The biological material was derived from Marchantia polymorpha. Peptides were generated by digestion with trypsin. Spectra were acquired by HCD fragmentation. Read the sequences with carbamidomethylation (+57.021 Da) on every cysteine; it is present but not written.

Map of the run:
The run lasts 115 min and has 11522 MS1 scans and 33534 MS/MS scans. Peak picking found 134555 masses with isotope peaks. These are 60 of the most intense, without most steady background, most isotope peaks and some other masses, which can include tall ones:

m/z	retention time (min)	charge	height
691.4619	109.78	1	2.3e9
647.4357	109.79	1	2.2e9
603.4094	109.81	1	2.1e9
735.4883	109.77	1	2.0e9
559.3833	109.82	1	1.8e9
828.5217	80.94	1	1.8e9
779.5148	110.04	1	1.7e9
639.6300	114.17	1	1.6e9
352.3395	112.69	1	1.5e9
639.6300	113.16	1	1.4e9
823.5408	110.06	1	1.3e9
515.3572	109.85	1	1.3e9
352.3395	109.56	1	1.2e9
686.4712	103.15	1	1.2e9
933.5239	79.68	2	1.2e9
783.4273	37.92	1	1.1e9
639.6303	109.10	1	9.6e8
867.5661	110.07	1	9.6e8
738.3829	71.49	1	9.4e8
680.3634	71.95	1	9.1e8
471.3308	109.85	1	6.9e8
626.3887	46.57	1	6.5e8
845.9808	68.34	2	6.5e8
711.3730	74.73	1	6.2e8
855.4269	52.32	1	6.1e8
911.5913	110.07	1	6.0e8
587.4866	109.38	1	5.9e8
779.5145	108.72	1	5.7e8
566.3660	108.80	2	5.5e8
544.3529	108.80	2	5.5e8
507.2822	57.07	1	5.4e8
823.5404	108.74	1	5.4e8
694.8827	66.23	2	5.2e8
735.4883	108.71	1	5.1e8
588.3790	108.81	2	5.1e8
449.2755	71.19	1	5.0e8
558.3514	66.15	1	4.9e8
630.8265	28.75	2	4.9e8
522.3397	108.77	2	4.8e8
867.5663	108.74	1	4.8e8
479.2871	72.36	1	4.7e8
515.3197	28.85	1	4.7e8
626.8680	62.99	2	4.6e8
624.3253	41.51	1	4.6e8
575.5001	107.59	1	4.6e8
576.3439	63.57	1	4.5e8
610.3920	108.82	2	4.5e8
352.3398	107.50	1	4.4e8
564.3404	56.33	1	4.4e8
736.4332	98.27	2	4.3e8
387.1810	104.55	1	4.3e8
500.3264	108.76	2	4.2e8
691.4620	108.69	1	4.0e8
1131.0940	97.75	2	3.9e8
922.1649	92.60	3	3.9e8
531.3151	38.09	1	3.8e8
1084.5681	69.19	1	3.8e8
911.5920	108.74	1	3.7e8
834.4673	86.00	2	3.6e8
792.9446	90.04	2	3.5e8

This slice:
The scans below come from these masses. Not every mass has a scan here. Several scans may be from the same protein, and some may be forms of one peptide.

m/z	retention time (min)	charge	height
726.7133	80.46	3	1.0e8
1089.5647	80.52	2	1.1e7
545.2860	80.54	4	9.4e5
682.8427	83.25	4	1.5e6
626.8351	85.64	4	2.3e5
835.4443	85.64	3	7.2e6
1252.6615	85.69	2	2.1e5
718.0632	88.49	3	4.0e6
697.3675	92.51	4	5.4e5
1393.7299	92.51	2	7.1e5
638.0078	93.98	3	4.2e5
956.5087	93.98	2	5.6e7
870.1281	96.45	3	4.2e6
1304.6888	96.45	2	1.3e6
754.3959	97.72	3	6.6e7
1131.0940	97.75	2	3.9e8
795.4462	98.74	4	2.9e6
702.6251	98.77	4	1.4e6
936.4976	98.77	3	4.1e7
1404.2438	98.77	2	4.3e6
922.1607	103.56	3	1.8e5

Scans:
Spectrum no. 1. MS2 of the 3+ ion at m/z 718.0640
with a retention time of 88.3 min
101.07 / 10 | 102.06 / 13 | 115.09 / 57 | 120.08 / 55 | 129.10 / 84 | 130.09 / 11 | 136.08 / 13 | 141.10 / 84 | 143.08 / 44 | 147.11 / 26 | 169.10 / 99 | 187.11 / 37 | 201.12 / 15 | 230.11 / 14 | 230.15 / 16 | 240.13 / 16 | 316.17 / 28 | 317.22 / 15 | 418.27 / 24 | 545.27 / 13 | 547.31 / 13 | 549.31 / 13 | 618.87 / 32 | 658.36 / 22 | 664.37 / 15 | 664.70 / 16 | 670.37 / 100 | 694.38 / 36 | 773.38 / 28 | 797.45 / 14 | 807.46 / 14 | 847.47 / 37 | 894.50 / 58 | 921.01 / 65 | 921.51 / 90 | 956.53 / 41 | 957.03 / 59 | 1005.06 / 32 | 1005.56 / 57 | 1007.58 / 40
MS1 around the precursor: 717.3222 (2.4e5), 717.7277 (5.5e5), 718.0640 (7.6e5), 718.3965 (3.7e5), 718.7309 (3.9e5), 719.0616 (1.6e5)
Candidates, best first: {"AAPAFTQLDTKLSIFETGIK isolated at M+1": "firm"}
From: ATP synthase subunit beta, chloroplastic (atpB, P06284)
Annotated peaks: 101.07 immonium Q, 102.06 immonium E, 115.09 a2, 120.08 immonium F, 129.10 y1-H2O, 130.09 y1-NH3, 141.10 internal-AP-CO, 143.08 b2, 147.11 y1, 169.10 internal-AP, 201.12 y4-NH3 2+, 230.11 internal-TQ, 230.15 internal-TK, 240.13 b3, 316.17 internal-PAF, 317.22 y3, 418.27 y4, 545.27 internal-PAFTQ, 547.31 y5, 618.87 y11 2+, 658.36 internal-PAFTQL, 670.37 y18 3+, 694.38 y6, 807.46 y7, 847.47 y15 2+, 894.50 y8, 921.01 y16 2+, 921.51 y16 2+ isotope, 956.53 y17 2+, 957.03 y17 2+ isotope, 1005.06 y18 2+, 1005.56 y18 2+ isotope, 1007.58 y9

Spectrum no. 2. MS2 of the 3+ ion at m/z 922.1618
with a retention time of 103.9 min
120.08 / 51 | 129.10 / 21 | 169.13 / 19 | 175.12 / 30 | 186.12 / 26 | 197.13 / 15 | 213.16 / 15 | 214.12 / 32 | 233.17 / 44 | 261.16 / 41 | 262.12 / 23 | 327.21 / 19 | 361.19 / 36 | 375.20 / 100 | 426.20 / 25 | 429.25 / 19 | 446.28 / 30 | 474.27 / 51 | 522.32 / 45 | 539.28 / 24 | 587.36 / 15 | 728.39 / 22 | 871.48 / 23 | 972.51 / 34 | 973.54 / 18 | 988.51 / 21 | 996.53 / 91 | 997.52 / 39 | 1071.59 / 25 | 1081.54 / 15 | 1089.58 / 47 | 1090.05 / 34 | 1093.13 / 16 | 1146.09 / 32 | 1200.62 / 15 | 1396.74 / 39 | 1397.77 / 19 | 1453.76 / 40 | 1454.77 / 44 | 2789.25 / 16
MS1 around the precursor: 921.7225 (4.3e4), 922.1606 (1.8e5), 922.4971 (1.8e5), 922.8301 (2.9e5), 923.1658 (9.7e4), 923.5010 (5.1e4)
Candidates, best first: {"IFNVLGEPVDNLGPVEVTTTFPIHR": "firm"}
From: ATP synthase subunit beta, chloroplastic (atpB, P06284)
Annotated peaks: 120.08 immonium F, 169.13 internal-PV-CO, 175.12 y1, 186.12 internal-NV-CO, 197.13 internal-PV, 213.16 internal-VL, 214.12 internal-NV, 233.17 a2, 261.16 b2, 262.12 internal-FN, 327.21 internal-NVL, 361.19 internal-FNV, 375.20 b3, 426.20 internal-PVDN, 446.28 a4, 474.27 b4, 522.32 y4, 539.28 internal-PVDNL, 587.36 b5, 871.48 y7, 972.51 y8, 996.53 y18 2+, 1071.59 y9, 1089.58 y20 2+, 1146.09 y21 2+, 1200.62 y10, 1396.74 y12, 1453.76 y13, 1454.77 y13 isotope

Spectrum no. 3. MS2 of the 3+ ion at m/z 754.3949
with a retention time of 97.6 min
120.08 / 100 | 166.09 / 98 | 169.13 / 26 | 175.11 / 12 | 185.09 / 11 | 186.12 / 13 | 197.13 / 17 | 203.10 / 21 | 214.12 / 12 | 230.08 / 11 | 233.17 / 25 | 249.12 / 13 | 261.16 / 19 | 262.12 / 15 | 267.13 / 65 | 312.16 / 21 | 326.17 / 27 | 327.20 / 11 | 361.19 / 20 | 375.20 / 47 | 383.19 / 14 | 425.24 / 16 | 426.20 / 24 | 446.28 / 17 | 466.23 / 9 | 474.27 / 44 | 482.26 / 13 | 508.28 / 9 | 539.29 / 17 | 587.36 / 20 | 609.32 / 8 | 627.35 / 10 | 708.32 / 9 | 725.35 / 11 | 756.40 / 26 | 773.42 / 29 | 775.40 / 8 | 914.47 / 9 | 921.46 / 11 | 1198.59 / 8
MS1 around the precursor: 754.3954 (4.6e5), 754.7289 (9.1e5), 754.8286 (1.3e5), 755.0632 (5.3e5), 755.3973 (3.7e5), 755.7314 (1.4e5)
Compared with scan 2, the neutral mass is about 503.30 Da lighter. The peaks in common include scan 2's b2, b3, b4 and b5.
Candidates, best first: {"IFNVLGEPVDNLGPVEVTTTF": "good"}
From: ATP synthase subunit beta, chloroplastic (atpB, P06284)
Annotated peaks: 120.08 immonium F, 166.09 y1, 169.13 internal-PV-CO, 175.11 internal-TT-CO, 185.09 internal-TT-H2O, 186.12 internal-NV-CO, 197.13 internal-PV, 203.10 internal-TT, 214.12 internal-NV, 230.08 internal-DN, 233.17 a2, 249.12 y2-H2O, 261.16 b2, 262.12 internal-FN, 267.13 y2, 312.16 internal-PVD, 326.17 internal-EPV, 327.20 internal-NVL, 361.19 internal-FNV, 375.20 b3, 383.19 internal-GEPV, 425.24 internal-PVEV, 426.20 internal-PVDN, 446.28 a4, 474.27 b4, 539.29 internal-PVDNL, 587.36 b5, 627.35 b6-NH3, 756.40 b7-NH3, 773.42 b7

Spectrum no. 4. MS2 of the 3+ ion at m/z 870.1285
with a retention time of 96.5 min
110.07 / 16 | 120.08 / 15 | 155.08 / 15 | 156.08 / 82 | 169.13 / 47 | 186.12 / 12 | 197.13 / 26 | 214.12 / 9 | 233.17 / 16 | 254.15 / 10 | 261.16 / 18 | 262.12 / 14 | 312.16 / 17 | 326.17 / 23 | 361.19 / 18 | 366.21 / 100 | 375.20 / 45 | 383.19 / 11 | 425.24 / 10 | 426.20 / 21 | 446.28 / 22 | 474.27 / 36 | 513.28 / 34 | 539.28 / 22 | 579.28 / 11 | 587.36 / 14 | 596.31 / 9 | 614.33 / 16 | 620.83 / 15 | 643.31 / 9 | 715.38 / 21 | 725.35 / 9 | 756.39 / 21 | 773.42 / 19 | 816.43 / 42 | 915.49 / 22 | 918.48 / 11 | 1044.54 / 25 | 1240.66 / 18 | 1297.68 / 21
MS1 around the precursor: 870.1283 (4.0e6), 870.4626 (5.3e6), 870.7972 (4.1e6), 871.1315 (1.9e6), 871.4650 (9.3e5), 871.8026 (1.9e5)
Compared with scan 2, this peptide measures about 156.10 Da lighter. The peaks in common include scan 2's b2, b3, b4 and b5. Shifted by that mass: that scan's y4 to 366.21 (y3 here), y7 to 715.38 (y6 here), y8 to 816.43 (y7 here), y9 to 915.49 (y8 here), y10 to 1044.54 (y9 here).
Candidates, best first: {"IFNVLGEPVDNLGPVEVTTTFPIH": "firm"}
From: ATP synthase subunit beta, chloroplastic (atpB, P06284)
Annotated peaks: 110.07 immonium H, 120.08 immonium F, 155.08 internal-GP, 156.08 y1, 169.13 internal-PV-CO, 186.12 internal-NV-CO, 197.13 internal-PV, 214.12 internal-NV, 233.17 a2, 254.15 internal-GPV, 261.16 b2, 262.12 internal-FN, 312.16 internal-PVD, 326.17 internal-EPV, 361.19 internal-FNV, 366.21 y3, 375.20 b3, 383.19 internal-GEPV, 425.24 internal-PVEV, 426.20 internal-PVDN, 446.28 a4, 474.27 b4, 513.28 y4, 539.28 internal-PVDNL, 587.36 b5, 596.31 internal-PVDNLG, 614.33 y5, 620.83 y11 2+, 715.38 y6, 756.39 b7-NH3, 773.42 b7, 816.43 y7, 915.49 y8, 918.48 y17 2+, 1044.54 y9, 1240.66 y11, 1297.68 y12

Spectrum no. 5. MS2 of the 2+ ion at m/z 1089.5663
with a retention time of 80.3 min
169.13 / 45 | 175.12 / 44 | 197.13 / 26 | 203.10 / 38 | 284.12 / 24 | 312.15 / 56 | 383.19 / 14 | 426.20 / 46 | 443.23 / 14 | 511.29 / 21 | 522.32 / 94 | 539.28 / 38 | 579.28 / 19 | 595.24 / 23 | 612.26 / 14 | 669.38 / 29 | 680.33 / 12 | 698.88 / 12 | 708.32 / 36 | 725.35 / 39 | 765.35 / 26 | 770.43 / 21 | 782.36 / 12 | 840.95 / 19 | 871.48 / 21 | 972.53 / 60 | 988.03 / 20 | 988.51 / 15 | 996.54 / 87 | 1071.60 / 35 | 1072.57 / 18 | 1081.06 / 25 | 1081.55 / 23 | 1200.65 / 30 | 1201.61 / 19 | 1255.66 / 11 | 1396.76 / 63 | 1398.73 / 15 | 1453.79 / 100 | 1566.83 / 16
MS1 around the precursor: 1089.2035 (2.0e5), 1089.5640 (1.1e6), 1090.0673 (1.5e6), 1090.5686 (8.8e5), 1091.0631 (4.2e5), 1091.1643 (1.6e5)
Against scan 2, this peptide measures about 586.35 Da lighter. The peaks in common include scan 2's y1, y4, y7, y8, y9, y12, y13 and y18 2+.
Candidates, best first: {"GEPVDNLGPVEVTTTFPIHR": "firm"}
From: ATP synthase subunit beta, chloroplastic (atpB, P06284)
Annotated peaks: 169.13 internal-PV-CO, 175.12 y1, 197.13 internal-PV, 203.10 internal-TT, 284.12 b3, 383.19 b4, 426.20 internal-PVDN, 522.32 y4, 539.28 internal-PVDNL, 595.24 b6-NH3, 612.26 b6, 669.38 y5, 698.88 y12 2+, 708.32 b7-NH3, 725.35 b7, 765.35 b8-NH3, 770.43 y6, 782.36 b8, 840.95 y15 2+, 871.48 y7, 972.53 y8, 988.03 y18-NH3 2+, 996.54 y18 2+, 1071.60 y9, 1081.06 prec-NH3 2+, 1200.65 y10, 1396.76 y12, 1453.79 y13

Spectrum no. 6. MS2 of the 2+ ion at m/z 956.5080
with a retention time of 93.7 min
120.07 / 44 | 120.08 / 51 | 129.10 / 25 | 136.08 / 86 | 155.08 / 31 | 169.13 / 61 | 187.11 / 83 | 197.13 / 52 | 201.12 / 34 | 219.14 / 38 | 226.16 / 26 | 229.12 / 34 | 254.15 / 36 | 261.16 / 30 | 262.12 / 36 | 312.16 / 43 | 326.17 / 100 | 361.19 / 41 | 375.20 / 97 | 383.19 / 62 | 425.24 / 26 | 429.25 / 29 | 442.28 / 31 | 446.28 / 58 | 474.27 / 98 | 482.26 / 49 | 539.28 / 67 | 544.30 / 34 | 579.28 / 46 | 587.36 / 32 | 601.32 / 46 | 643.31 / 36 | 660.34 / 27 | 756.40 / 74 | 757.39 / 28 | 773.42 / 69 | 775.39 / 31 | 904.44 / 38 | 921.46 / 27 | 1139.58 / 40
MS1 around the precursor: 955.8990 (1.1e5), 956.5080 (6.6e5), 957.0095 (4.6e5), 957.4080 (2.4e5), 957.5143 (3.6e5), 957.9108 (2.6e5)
Relative to scan 3, this peptide measures about 349.16 Da lighter. The peaks in common include scan 3's b2, b3, b4, b5 and b7.
Candidates, best first: {"IFNVLGEPVDNLGPVEVT": "firm"}
From: ATP synthase subunit beta, chloroplastic (atpB, P06284)
Annotated peaks: 120.07 y1, 120.08 immonium F, 201.12 y2-H2O, 219.14 y2, 254.15 internal-GPV, 261.16 b2, 312.16 internal-PVD, 326.17 internal-EPV, 361.19 internal-FNV, 375.20 b3, 383.19 internal-GEPV, 425.24 internal-PVEV, 446.28 a4, 474.27 b4, 539.28 internal-PVDNL, 544.30 y5, 587.36 b5, 601.32 y6, 756.40 b7-NH3, 773.42 b7

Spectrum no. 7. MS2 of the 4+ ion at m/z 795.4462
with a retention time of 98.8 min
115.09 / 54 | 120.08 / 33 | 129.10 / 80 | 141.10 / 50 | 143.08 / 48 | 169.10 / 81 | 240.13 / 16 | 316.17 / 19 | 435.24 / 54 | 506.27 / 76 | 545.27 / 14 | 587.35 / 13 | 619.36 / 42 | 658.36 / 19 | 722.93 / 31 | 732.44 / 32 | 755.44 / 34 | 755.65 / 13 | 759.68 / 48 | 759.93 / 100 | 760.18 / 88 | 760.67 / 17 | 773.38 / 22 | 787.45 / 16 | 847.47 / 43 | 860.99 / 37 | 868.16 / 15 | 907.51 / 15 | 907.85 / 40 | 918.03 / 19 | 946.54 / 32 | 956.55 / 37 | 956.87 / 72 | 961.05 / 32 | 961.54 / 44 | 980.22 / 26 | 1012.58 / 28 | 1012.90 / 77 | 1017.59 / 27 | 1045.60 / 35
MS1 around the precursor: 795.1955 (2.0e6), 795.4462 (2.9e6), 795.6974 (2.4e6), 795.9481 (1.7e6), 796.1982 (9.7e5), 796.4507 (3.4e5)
Candidates, best first: {"AAPAFTQLDTKLSIFETGIKVVDLLAPYR isolated at M+1": "firm"}
From: ATP synthase subunit beta, chloroplastic (atpB, P06284)
Annotated peaks: 115.09 a2, 120.08 immonium F, 141.10 internal-AP-CO, 143.08 b2, 169.10 internal-AP, 240.13 b3, 316.17 internal-PAF, 435.24 y3, 506.27 y4, 545.27 internal-PAFTQ, 587.35 y10 2+, 619.36 y5, 658.36 internal-PAFTQL, 722.93 y13 2+, 732.44 y6, 759.68 y27 4+, 759.93 y27 4+ isotope, 760.18 y27 4+ 2nd isotope, 787.45 y14 2+, 847.47 y7, 860.99 y15 2+, 907.51 y24 3+, 907.85 y24 3+ isotope, 946.54 y8, 961.05 y17 2+, 961.54 y17 2+ isotope, 980.22 y26 3+, 1017.59 y18 2+, 1045.60 y9

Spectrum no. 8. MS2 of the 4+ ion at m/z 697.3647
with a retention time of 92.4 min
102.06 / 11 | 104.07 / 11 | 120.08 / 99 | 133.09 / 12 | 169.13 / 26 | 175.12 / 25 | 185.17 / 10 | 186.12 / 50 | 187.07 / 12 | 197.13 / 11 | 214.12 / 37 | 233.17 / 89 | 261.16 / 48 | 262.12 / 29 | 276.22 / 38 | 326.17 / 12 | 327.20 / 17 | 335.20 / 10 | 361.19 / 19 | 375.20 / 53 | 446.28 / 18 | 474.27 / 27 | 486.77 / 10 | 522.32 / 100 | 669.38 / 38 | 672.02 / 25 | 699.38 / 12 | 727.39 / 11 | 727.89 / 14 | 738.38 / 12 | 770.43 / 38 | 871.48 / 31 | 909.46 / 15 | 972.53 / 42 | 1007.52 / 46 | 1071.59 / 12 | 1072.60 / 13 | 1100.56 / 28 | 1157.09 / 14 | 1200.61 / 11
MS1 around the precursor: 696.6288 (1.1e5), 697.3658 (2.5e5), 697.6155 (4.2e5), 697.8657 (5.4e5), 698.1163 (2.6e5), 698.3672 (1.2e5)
Against scan 2, this peptide measures about 21.97 Da heavier. Shared peaks include scan 2's b2, b3, b4, y1, y4, y7, y8 and y9. Moved by the same mass, divided by the ion's charge: that scan's y18 2+ to 1007.52, y20 2+ to 1100.56, y21 2+ to 1157.09.
Candidates, best first: {"IFNVLGEPVDNLGPVEVTTTFPIHR with a sodium ion in place of a proton (+21.982 Da); the site is not settled": "good"}
From: ATP synthase subunit beta, chloroplastic (atpB, P06284)
Annotated peaks: 102.06 immonium E, 120.08 immonium F, 169.13 internal-PV-CO, 175.12 y1, 186.12 internal-NV-CO, 187.07 internal-GE, 197.13 internal-PV, 214.12 internal-NV, 233.17 a2, 261.16 b2, 262.12 internal-FN, 326.17 internal-EPV, 327.20 internal-NVL, 335.20 y5 2+, 361.19 internal-FNV, 375.20 b3, 446.28 a4, 474.27 b4, 486.77 y8 2+, 522.32 y4, 669.38 y5, 672.02 y18 3+, 738.38 y13 2+, 770.43 y6, 871.48 y7, 909.46 y16 2+, 972.53 y8, 1007.52 y18 2+, 1071.59 y9, 1072.60 y9 isotope, 1100.56 y20 2+, 1157.09 y21 2+

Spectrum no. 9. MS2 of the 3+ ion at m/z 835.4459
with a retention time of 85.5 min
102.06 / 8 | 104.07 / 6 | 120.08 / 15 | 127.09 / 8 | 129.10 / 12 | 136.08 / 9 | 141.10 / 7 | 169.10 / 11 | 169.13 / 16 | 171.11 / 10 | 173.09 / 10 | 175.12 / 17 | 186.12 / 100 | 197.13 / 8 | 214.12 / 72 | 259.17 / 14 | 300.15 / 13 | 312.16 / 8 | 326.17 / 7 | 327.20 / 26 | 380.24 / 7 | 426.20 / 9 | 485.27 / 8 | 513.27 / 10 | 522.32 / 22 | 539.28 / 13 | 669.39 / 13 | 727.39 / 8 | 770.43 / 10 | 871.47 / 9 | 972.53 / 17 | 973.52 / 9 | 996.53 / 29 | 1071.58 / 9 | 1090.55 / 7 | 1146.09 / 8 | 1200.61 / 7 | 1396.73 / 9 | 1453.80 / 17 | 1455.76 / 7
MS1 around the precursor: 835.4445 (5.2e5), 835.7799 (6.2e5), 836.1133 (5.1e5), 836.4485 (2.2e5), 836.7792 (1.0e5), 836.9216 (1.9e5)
Compared with scan 2, this peptide measures about 260.15 Da lighter. Shared peaks include that scan's y1, y4, y7, y8, y9, y12, y18 2+ and y21 2+. Moved by the same mass: that scan's b4 to 214.12 (b2 here), b5 to 327.20 (b3 here).
Candidates, best first: {"NVLGEPVDNLGPVEVTTTFPIHR": "firm"}
From: ATP synthase subunit beta, chloroplastic (atpB, P06284)
Annotated peaks: 102.06 immonium E, 120.08 immonium F, 169.13 internal-PV-CO, 171.11 internal-LG, 175.12 y1, 186.12 a2, 197.13 internal-PV, 214.12 b2, 300.15 internal-LGE, 312.16 internal-PVD, 326.17 internal-EPV, 327.20 b3, 426.20 internal-PVDN, 485.27 a5, 513.27 b5, 522.32 y4, 539.28 internal-PVDNL, 669.39 y5, 727.39 y13 2+, 770.43 y6, 871.47 y7, 972.53 y8, 996.53 y18 2+, 1071.58 y9, 1090.55 b11-H2O, 1146.09 y21 2+, 1396.73 y12, 1453.80 y13

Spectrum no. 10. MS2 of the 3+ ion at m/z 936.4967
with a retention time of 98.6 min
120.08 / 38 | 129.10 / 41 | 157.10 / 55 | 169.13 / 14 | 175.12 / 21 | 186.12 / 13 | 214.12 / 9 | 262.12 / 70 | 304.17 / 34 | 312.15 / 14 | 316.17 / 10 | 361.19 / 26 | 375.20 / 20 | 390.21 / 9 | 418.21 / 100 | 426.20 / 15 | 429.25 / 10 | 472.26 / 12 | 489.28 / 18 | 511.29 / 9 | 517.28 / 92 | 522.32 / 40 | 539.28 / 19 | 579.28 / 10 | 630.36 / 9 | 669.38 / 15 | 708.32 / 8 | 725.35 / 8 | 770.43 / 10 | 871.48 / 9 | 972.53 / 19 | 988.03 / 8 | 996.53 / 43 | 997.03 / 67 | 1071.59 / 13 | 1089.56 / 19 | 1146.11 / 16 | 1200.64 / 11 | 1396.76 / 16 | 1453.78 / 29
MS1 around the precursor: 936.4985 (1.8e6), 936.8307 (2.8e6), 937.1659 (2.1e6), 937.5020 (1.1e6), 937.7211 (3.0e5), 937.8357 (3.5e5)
Relative to scan 2, this peptide measures about 43.00 Da heavier. The peaks in common include scan 2's y8, y9, y10, y12, y13, y18 2+, y20 2+ and y21 2+. Moved by the same mass: scan 2's b2 to 304.17, b3 to 418.21, b4 to 517.28, b5 to 630.36.
Candidates, best first: {"[+43.0058]-IFNVLGEPVDNLGPVEVTTTFPIHR": "good"}
From: ATP synthase subunit beta, chloroplastic (atpB, P06284)
Annotated peaks: 120.08 immonium F, 129.10 a1, 157.10 b1, 175.12 y1, 186.12 internal-NV-CO, 214.12 internal-NV, 262.12 internal-FN, 304.17 b2, 361.19 internal-FNV, 390.21 a3, 418.21 b3, 426.20 internal-PVDN, 489.28 a4, 517.28 b4, 522.32 y4, 539.28 internal-PVDNL, 630.36 b5, 669.38 y5, 770.43 y6, 871.48 y7, 972.53 y8, 988.03 y18-NH3 2+, 996.53 y18 2+, 997.03 y18 2+ isotope, 1071.59 y9, 1089.56 y20 2+, 1146.11 y21 2+, 1200.64 y10, 1396.76 y12, 1453.78 y13

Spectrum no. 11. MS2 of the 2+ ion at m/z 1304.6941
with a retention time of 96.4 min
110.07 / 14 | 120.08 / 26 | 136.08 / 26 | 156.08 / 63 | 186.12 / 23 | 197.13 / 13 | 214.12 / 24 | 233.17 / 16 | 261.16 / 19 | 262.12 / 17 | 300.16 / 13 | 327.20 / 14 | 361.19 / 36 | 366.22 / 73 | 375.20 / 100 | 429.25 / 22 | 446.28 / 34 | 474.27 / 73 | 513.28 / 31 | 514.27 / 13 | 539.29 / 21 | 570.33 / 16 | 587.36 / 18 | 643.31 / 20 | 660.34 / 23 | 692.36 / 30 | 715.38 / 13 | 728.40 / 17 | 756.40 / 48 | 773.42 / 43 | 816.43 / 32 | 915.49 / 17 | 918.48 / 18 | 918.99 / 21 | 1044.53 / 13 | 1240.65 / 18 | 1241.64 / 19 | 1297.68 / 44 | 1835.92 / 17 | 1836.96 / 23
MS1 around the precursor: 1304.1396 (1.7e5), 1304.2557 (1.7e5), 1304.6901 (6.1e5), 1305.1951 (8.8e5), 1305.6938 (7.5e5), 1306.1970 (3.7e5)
The same neutral mass as scan 4, in a different charge state and at about the same time. The peaks in common include scan 4's y4, y6, y7, y8, y9, y11, y12 and y17 2+.
Candidates, best first: {"IFNVLGEPVDNLGPVEVTTTFPIH": "firm"}
From: ATP synthase subunit beta, chloroplastic (atpB, P06284)
Annotated peaks: 110.07 immonium H, 120.08 immonium F, 156.08 y1, 186.12 internal-NV-CO, 197.13 internal-PV, 214.12 internal-NV, 233.17 a2, 261.16 b2, 262.12 internal-FN, 300.16 internal-LGE, 327.20 internal-NVL, 361.19 internal-FNV, 366.22 y3, 375.20 b3, 446.28 a4, 474.27 b4, 513.28 y4, 539.29 internal-PVDNL, 570.33 b5-NH3, 587.36 b5, 715.38 y6, 756.40 b7-NH3, 773.42 b7, 816.43 y7, 915.49 y8, 918.48 y17 2+, 1044.53 y9, 1240.65 y11, 1297.68 y12

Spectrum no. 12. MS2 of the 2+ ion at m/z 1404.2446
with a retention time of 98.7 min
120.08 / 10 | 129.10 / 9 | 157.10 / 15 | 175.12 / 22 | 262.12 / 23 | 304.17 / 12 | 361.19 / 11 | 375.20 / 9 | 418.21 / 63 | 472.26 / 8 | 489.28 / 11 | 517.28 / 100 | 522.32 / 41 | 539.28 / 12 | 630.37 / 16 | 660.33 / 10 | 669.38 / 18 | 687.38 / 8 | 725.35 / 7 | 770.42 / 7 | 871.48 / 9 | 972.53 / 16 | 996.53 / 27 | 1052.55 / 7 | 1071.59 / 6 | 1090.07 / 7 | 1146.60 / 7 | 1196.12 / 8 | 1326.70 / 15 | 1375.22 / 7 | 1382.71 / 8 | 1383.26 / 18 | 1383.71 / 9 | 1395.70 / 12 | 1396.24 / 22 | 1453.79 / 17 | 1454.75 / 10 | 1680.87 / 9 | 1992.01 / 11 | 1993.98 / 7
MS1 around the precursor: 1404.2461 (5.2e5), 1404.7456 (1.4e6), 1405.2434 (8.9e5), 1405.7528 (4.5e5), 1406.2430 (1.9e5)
The same neutral mass as scan 10, in a different charge state and at about the same time. Shared peaks include that scan's y4, y5, y6, y7, y8, y9, y13 and y18 2+.
Candidates, best first: {"[+43.0058]-IFNVLGEPVDNLGPVEVTTTFPIHR": "good"}
From: ATP synthase subunit beta, chloroplastic (atpB, P06284)
Annotated peaks: 120.08 immonium F, 129.10 a1, 157.10 b1, 175.12 y1, 262.12 internal-FN, 304.17 b2, 361.19 internal-FNV, 418.21 b3, 489.28 a4, 517.28 b4, 522.32 y4, 539.28 internal-PVDNL, 630.37 b5, 669.38 y5, 687.38 b6, 770.42 y6, 871.48 y7, 972.53 y8, 996.53 y18 2+, 1052.55 y19-NH3 2+, 1071.59 y9, 1395.70 prec-NH3 2+, 1453.79 y13

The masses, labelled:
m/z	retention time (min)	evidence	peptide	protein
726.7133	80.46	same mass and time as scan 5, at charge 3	GEPVDNLGPVEVTTTFPIHR	atpB
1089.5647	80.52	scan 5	GEPVDNLGPVEVTTTFPIHR	atpB
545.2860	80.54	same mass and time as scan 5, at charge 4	GEPVDNLGPVEVTTTFPIHR	atpB
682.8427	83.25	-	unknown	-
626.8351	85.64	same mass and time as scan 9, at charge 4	NVLGEPVDNLGPVEVTTTFPIHR	atpB
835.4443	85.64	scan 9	NVLGEPVDNLGPVEVTTTFPIHR	atpB
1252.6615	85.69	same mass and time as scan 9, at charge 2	NVLGEPVDNLGPVEVTTTFPIHR	atpB
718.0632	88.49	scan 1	AAPAFTQLDTKLSIFETGIK isolated at M+1	atpB
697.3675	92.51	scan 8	IFNVLGEPVDNLGPVEVTTTFPIHR plus a sodium ion in place of a proton (+21.982 Da), site not determined	atpB
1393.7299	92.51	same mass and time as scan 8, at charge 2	IFNVLGEPVDNLGPVEVTTTFPIHR + a sodium ion in place of a proton (+21.982 Da) (site open)	atpB
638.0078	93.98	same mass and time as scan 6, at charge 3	IFNVLGEPVDNLGPVEVT	atpB
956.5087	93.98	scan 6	IFNVLGEPVDNLGPVEVT	atpB
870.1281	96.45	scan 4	IFNVLGEPVDNLGPVEVTTTFPIH	atpB
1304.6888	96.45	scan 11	IFNVLGEPVDNLGPVEVTTTFPIH	atpB
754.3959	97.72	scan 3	IFNVLGEPVDNLGPVEVTTTF	atpB
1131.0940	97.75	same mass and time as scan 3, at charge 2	IFNVLGEPVDNLGPVEVTTTF	atpB
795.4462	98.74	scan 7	AAPAFTQLDTKLSIFETGIKVVDLLAPYR isolated at M+1	atpB
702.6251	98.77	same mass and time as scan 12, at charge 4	[+43.0058]-IFNVLGEPVDNLGPVEVTTTFPIHR	atpB
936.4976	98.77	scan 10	[+43.0058]-IFNVLGEPVDNLGPVEVTTTFPIHR	atpB
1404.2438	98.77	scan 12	[+43.0058]-IFNVLGEPVDNLGPVEVTTTFPIHR	atpB
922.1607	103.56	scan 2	IFNVLGEPVDNLGPVEVTTTFPIHR	atpB

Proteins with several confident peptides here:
- Scans 1, 2, 3, 4, 5, 6, 7, 8, 9, 10, 11 and 12: 8 peptides of ATP synthase subunit beta, chloroplastic (atpB, P06284). These scans cover residues 108-161 of its 492 residues.